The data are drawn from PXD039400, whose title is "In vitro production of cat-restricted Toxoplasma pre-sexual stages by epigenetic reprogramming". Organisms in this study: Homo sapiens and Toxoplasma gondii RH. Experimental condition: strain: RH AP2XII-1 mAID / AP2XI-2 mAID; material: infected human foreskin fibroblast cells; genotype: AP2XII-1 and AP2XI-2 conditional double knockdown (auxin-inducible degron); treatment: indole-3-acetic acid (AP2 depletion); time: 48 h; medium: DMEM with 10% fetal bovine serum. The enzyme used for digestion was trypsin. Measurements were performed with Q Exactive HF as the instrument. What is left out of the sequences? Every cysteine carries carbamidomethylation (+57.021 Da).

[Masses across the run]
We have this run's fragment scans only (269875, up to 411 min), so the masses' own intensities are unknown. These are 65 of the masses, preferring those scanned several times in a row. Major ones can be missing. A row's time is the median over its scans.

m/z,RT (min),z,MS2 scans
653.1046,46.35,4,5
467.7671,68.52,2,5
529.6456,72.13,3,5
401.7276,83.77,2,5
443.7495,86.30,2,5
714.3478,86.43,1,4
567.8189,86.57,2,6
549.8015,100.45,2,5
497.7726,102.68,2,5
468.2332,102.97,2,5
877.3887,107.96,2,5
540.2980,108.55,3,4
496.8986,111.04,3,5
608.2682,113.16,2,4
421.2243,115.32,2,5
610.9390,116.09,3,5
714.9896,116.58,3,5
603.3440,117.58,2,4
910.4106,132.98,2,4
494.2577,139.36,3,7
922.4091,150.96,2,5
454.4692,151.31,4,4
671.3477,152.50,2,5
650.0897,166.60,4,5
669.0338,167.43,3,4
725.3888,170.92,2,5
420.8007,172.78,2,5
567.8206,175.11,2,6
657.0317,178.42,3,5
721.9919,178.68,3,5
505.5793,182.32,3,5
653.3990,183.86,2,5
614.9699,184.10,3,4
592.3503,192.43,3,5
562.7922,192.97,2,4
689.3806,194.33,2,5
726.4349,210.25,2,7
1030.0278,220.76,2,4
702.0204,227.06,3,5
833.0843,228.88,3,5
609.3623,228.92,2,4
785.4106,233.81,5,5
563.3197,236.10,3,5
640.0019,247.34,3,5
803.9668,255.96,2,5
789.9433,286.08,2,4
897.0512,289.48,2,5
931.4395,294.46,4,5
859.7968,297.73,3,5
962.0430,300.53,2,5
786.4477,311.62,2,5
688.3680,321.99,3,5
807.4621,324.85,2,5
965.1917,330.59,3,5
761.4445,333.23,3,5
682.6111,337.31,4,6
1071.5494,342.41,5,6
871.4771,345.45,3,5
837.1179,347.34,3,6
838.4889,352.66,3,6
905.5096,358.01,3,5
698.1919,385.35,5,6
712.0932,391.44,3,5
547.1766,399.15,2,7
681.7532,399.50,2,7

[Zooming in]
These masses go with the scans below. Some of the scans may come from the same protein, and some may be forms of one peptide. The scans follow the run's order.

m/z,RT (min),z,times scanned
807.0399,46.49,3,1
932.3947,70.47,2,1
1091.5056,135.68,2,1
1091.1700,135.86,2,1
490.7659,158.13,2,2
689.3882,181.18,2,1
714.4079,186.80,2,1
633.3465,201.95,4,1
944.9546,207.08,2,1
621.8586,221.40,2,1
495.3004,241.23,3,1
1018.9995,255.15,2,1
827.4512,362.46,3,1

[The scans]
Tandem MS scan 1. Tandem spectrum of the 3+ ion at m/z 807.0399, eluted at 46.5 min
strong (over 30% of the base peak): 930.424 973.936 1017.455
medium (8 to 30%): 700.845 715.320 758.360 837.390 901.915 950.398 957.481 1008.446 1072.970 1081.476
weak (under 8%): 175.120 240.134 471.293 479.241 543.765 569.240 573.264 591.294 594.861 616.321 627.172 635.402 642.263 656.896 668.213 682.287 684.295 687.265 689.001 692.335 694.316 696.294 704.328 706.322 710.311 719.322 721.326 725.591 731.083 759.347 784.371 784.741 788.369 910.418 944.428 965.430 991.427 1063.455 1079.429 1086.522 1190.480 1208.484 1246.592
Annotated peaks: 175.120 = y1; 240.134 = b3-H2O; 479.241 = y8++; 543.765 = y9++; 573.264 = y5; 684.295 = y6-H2O; 692.335 = y12-NH3++; 700.845 = y12++; 721.326 = y20+++; 758.360 = y13++; 837.390 = y15++; 901.915 = y16++; 930.424 = y17++; 957.481 = y8; 965.430 = y18-NH3++; 973.936 = y18++; 1008.446 = y19-H2O++; 1017.455 = y19++; 1072.970 = y20-NH3++; 1081.476 = y20++; 1086.522 = y9
Putative peptide: GSLQSSGEGTDAKDEVREPEGDR
ID confidence: 99%
From: Tetratricopeptide repeat-containing protein (TGRH88_073590, A0A7J6K3Z2, Toxoplasma gondii)

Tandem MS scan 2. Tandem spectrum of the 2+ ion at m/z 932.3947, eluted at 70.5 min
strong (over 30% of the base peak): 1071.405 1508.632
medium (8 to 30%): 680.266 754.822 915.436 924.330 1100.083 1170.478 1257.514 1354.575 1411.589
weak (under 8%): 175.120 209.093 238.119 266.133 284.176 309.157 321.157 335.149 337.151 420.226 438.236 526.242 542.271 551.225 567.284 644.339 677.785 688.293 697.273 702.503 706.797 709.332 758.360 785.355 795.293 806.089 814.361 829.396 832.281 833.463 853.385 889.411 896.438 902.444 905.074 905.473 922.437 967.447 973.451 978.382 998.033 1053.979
Annotated peaks: 175.120 = y1; 209.093 = b2-H2O; 335.149 = y2; 337.151 = b4-H2O; 438.236 = internal PGPSV; 551.225 = y4; 677.785 = y11++; 680.266 = y5; 754.822 = y13++; 795.293 = y6; 924.330 = y7; 1071.405 = y8; 1170.478 = y9; 1257.514 = y10; 1354.575 = y11; 1411.589 = y12; 1508.632 = y13
Putative peptide: EPGAPGPSVFEDESECR with an M+1 precursor
ID confidence: 99%
From: Tetratricopeptide repeat-containing protein (TGRH88_073590, A0A7J6K3Z2, Toxoplasma gondii)

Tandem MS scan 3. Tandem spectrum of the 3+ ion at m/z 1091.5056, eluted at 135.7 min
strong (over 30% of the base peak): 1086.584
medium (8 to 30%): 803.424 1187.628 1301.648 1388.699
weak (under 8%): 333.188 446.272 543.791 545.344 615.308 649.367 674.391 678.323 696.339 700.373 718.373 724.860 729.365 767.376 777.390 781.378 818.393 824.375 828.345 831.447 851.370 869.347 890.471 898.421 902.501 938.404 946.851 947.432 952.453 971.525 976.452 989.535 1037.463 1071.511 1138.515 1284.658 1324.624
Annotated peaks: 333.188 = y3; 446.272 = y4; 543.791 = y10++; 545.344 = y5; 674.391 = y6; 678.323 = b7-H2O; 696.339 = b7; 767.376 = b8; 803.424 = y7; 824.375 = b9; 902.501 = y8; 952.453 = b10; 971.525 = y9-H2O; 989.535 = y9; 1086.584 = y10; 1138.515 = b12; 1187.628 = y11; 1284.658 = y12-NH3; 1301.648 = y12; 1324.624 = b14; 1388.699 = y13
Putative peptide: SLSPSSHAGQADSVEDDEASNTPSVEEVLTGR with an M+1 precursor
ID confidence: 99%
From: Tetratricopeptide repeat-containing protein (TGRH88_073590, A0A7J6K3Z2, Toxoplasma gondii)

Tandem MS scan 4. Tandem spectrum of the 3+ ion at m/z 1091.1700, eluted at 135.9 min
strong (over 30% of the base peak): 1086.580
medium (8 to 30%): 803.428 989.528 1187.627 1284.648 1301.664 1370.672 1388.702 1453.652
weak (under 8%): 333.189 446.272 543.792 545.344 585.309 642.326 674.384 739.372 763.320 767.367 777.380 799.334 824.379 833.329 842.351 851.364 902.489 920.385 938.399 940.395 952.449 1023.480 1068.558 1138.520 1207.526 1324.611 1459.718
Annotated peaks: 333.189 = y3; 446.272 = y4; 543.792 = y10++; 545.344 = y5; 585.309 = y11-H2O++; 642.326 = y12-H2O++; 674.384 = y6; 739.372 = a8; 767.367 = b8; 803.428 = y7; 824.379 = b9; 842.351 = b17++; 902.489 = y8; 952.449 = b10; 989.528 = y9; 1023.480 = b11; 1068.558 = y10-H2O; 1086.580 = y10; 1138.520 = b12; 1187.627 = y11; 1207.526 = b13-H2O; 1284.648 = y12-NH3; 1301.664 = y12; 1324.611 = b14; 1370.672 = y13-H2O; 1388.702 = y13; 1453.652 = b15; 1459.718 = y14
Putative peptide: SLSPSSHAGQADSVEDDEASNTPSVEEVLTGR
ID confidence: 99%
From: Tetratricopeptide repeat-containing protein (TGRH88_073590, A0A7J6K3Z2, Toxoplasma gondii)

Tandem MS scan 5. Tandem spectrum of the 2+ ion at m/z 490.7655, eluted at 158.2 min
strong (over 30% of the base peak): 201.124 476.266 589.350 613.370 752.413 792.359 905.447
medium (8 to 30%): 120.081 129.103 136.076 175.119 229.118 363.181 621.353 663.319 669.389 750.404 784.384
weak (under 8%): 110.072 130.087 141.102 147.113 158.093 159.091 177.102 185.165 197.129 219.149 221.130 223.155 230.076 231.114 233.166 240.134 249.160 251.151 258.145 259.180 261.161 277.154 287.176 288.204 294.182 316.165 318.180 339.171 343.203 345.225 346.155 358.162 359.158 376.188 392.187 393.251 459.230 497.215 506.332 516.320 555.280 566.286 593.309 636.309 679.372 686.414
Annotated peaks: 136.076 = Imm-Y; 158.093 = y1-NH3; 175.119 = y1; 201.124 = a2; 229.118 = b2; 249.160 = internal LY-CO; 277.154 = internal LY; 346.155 = y3-NH3; 363.181 = y3; 392.187 = b3; 476.266 = y4; 589.350 = y5; 752.413 = y6
Putative peptide: DLYLLMGR
ID confidence: 98%
From: Tetratricopeptide repeat-containing protein (TGRH88_073590, A0A7J6K3Z2, Toxoplasma gondii)

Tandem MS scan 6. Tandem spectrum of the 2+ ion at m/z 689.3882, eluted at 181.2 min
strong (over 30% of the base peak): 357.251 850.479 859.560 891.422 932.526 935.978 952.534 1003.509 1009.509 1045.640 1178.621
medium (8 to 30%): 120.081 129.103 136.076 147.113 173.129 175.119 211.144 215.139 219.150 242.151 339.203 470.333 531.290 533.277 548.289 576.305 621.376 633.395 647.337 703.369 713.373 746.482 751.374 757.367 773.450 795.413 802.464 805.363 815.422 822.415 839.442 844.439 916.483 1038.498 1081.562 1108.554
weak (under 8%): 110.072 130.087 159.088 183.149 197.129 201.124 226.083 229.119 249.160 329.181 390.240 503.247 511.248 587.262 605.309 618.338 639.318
Annotated peaks: 129.103 = y1-H2O; 130.087 = y1-NH3; 136.076 = Imm-Y; 147.113 = y1; 357.251 = y3; 390.240 = internal LLY; 470.333 = y4; 633.395 = y5; 746.482 = y6; 859.560 = y7; 1003.509 = b10-H2O; 1045.640 = y9
Putative peptide: SSSAGELLYLPIK
ID confidence: 95%
From: Tetratricopeptide repeat-containing protein (TGRH88_073590, A0A7J6K3Z2, Toxoplasma gondii)

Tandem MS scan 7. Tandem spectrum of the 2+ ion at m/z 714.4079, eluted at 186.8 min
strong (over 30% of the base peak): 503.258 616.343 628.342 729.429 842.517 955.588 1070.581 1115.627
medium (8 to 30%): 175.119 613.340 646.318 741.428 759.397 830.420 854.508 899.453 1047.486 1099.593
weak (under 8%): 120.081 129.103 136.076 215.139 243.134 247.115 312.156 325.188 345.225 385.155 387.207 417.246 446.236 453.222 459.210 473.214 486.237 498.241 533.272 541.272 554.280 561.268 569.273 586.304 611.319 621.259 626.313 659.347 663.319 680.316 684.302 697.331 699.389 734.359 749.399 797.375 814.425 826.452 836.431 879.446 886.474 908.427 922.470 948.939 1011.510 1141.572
Annotated peaks: 175.119 = y1; 387.207 = internal CLL; 446.236 = y4; 473.214 = b4; 486.237 = y5-NH3; 503.258 = y5; 569.273 = b5-NH3; 586.304 = b5; 613.340 = y11-H2O++; 616.343 = y6; 699.389 = b6; 729.429 = y7; 842.517 = y8; 955.588 = y9; 1115.627 = y10
Putative peptide: LAQCLLLLGGVDR
ID confidence: 99%
From: Tetratricopeptide repeat-containing protein (TGRH88_073590, A0A7J6K3Z2, Toxoplasma gondii)

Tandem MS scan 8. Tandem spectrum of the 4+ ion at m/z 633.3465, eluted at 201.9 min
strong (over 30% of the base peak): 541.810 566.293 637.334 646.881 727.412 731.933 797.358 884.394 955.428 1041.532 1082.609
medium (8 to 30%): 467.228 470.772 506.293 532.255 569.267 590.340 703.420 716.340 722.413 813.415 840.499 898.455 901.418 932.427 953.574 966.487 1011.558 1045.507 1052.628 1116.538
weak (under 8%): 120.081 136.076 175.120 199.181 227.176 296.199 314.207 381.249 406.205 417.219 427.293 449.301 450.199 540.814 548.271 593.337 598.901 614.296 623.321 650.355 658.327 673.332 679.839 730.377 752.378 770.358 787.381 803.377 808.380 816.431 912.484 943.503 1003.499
Annotated peaks: 136.076 = Imm-Y; 175.120 = y1; 199.181 = internal LL-CO; 227.176 = internal LL; 381.249 = internal PLLG; 450.199 = y3-NH3; 467.228 = y3; 470.772 = b9++; 506.293 = b10++; 541.810 = b11++; 566.293 = y4; 590.340 = b12++; 593.337 = b6; 637.334 = y5; 646.881 = b13++; 703.420 = b14++; 731.933 = b15++; 797.358 = y6; 884.394 = y7; 912.484 = y17-NH3++; 955.428 = y8; 1011.558 = b10; 1082.609 = b11
Putative peptide: LAAVHTPLHAAPLLGLASCAVYER
ID confidence: 99%
From: Tetratricopeptide repeat-containing protein (TGRH88_073590, A0A7J6K3Z2, Toxoplasma gondii)
Looks chimeric with: LAGSLLTQALESHAEGFR, 3+, precursor 634.01. Ions: 803.377 = y7; 932.427 = y8; 1045.507 = y9; 1116.538 = y10

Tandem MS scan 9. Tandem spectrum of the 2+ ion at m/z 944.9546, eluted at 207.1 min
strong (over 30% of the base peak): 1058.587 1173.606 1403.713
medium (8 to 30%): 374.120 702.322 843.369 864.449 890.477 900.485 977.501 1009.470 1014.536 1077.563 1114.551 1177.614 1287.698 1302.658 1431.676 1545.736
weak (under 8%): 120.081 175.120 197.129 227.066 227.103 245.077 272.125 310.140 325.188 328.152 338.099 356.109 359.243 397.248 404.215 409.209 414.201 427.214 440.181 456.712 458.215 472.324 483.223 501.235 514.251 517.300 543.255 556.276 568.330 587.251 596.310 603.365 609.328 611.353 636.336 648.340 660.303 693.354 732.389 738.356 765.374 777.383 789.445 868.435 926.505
Annotated peaks: 175.120 = y1; 272.125 = b3; 356.109 = internal EED-H2O; 359.243 = y3; 374.120 = internal EED; 440.181 = b5-NH3; 472.324 = y4; 603.365 = y5; 789.445 = y6; 890.477 = y7; 1058.587 = y9; 1173.606 = y10; 1302.658 = y11; 1431.676 = y12; 1545.736 = y13
Putative peptide: AAEANEEDPATWMLLAR with an M+1 precursor
ID confidence: 99%
From: Tetratricopeptide repeat-containing protein (TGRH88_073590, A0A7J6K3Z2, Toxoplasma gondii)

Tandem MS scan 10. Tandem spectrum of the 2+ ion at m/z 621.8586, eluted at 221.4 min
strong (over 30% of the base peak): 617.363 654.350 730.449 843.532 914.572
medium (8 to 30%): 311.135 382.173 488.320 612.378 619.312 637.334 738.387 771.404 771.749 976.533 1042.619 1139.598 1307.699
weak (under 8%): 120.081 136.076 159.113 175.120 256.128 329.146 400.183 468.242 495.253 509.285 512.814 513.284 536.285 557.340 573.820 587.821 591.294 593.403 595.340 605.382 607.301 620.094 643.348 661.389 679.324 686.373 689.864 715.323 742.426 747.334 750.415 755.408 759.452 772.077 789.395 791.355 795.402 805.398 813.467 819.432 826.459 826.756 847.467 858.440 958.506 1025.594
Annotated peaks: 175.120 = y1; 311.135 = b3-H2O; 329.146 = b3; 382.173 = b4-H2O; 400.183 = b4; 488.320 = y4; 495.253 = b5-H2O; 512.814 = y9-H2O++; 557.340 = y10++; 617.363 = y5; 730.449 = y6; 843.532 = y7; 914.572 = y8; 1025.594 = y9-NH3; 1042.619 = y9
Putative peptide: EAQALLESLLR
ID confidence: 99%
From: Tetratricopeptide repeat-containing protein (TGRH88_073590, A0A7J6K3Z2, Toxoplasma gondii)

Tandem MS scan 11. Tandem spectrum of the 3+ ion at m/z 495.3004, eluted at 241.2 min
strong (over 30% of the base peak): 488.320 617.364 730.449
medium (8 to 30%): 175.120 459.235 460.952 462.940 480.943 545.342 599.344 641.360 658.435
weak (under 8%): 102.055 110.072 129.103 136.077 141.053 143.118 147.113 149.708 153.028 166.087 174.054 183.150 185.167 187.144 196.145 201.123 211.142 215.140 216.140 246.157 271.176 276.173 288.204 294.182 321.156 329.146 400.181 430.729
Relative to scan 10, this peptide measures about 241.18 Da heavier. Recurring here: that scan's y1, y4, y5 and y6. Shifted by that mass: scan 10's b4 to 641.360 (b6 here).
Annotated peaks: 102.055 = Imm-E; 175.120 = y1; 201.123 = internal SL; 271.176 = y2-NH3; 288.204 = y2; 329.146 = internal EAQ; 400.181 = internal EAQA; 488.320 = y4; 617.364 = y5; 641.360 = b6; 730.449 = y6
Putative peptide: IKEAQALLESLLR
ID confidence: 99%
From: Tetratricopeptide repeat-containing protein (TGRH88_073590, A0A7J6K3Z2, Toxoplasma gondii)

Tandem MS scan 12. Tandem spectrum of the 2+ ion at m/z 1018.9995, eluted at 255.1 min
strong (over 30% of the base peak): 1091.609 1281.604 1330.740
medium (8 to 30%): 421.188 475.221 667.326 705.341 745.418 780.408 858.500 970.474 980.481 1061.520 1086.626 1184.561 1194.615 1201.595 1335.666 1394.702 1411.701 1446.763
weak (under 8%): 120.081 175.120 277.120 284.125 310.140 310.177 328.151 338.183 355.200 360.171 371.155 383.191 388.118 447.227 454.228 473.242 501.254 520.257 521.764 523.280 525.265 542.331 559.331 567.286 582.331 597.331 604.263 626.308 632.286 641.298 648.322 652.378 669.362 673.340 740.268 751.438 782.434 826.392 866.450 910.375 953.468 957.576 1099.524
Annotated peaks: 120.081 = Imm-F; 421.188 = y4; 520.257 = y5; 667.326 = y6; 780.408 = y7; 980.481 = y9; 1194.615 = y11
Putative peptide: SGGASPDASLTLAEIFVGCGK
ID confidence: 90%
From: Tetratricopeptide repeat-containing protein (TGRH88_073590, A0A7J6K3Z2, Toxoplasma gondii)

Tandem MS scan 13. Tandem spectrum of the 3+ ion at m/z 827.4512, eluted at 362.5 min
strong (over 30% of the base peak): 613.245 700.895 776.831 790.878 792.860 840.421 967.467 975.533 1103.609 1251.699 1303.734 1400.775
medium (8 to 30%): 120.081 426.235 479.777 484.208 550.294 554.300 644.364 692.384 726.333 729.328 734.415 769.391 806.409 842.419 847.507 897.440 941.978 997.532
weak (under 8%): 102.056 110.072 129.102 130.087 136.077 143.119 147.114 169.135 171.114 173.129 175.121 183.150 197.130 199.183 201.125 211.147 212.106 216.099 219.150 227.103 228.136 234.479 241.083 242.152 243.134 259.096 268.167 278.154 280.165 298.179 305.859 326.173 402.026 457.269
Annotated peaks: 102.056 = Imm-E; 129.102 = y1-H2O; 130.087 = y1-NH3; 143.119 = a2; 147.114 = y1; 171.114 = b2; 278.154 = y2; 280.165 = internal LPS-H2O; 298.179 = internal LPS; 426.235 = internal PSLQ; 457.269 = internal LETL; 484.208 = internal PEGAE; 613.245 = internal PEGAEE; 692.384 = y12-NH3++; 700.895 = y12++; 734.415 = y6; 847.507 = y7; 967.467 = b10; 1103.609 = y9; 1303.734 = y11; 1400.775 = y12
Putative peptide: VAIAPEGAEELPSLQQLETLLMK
ID confidence: 90%
From: Tetratricopeptide repeat-containing protein (TGRH88_073590, A0A7J6K3Z2, Toxoplasma gondii)

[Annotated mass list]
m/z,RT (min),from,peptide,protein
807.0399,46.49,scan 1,GSLQSSGEGTDAKDEVREPEGDR,Tetratricopeptide repeat-containing protein (A0A7J6K3Z2)
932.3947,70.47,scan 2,EPGAPGPSVFEDESECR with an M+1 precursor,Tetratricopeptide repeat-containing protein (A0A7J6K3Z2)
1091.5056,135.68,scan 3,SLSPSSHAGQADSVEDDEASNTPSVEEVLTGR with an M+1 precursor,Tetratricopeptide repeat-containing protein (A0A7J6K3Z2)
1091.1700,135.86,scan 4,SLSPSSHAGQADSVEDDEASNTPSVEEVLTGR,Tetratricopeptide repeat-containing protein (A0A7J6K3Z2)
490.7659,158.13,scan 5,DLYLLMGR,Tetratricopeptide repeat-containing protein (A0A7J6K3Z2)
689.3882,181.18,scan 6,SSSAGELLYLPIK,Tetratricopeptide repeat-containing protein (A0A7J6K3Z2)
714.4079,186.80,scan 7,LAQCLLLLGGVDR,Tetratricopeptide repeat-containing protein (A0A7J6K3Z2)
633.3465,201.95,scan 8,LAAVHTPLHAAPLLGLASCAVYER,Tetratricopeptide repeat-containing protein (A0A7J6K3Z2)
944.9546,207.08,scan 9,AAEANEEDPATWMLLAR with an M+1 precursor,Tetratricopeptide repeat-containing protein (A0A7J6K3Z2)
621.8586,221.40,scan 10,EAQALLESLLR,Tetratricopeptide repeat-containing protein (A0A7J6K3Z2)
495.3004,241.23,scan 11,IKEAQALLESLLR,Tetratricopeptide repeat-containing protein (A0A7J6K3Z2)
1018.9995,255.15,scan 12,SGGASPDASLTLAEIFVGCGK,Tetratricopeptide repeat-containing protein (A0A7J6K3Z2)
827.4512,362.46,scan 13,VAIAPEGAEELPSLQQLETLLMK,Tetratricopeptide repeat-containing protein (A0A7J6K3Z2)

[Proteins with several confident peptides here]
- Scans 1, 2, 3, 4, 5, 6, 7, 8, 9, 10, 11, 12 and 13: 12 peptides of Tetratricopeptide repeat-containing protein (TGRH88_073590, A0A7J6K3Z2, Toxoplasma gondii). These scans cover residues 16-28, 60-76, 150-172, 350-373, 584-609, 678-694, 746-777, 980-1000, 1163-1170 and 1285-1307 of its 1696 residues.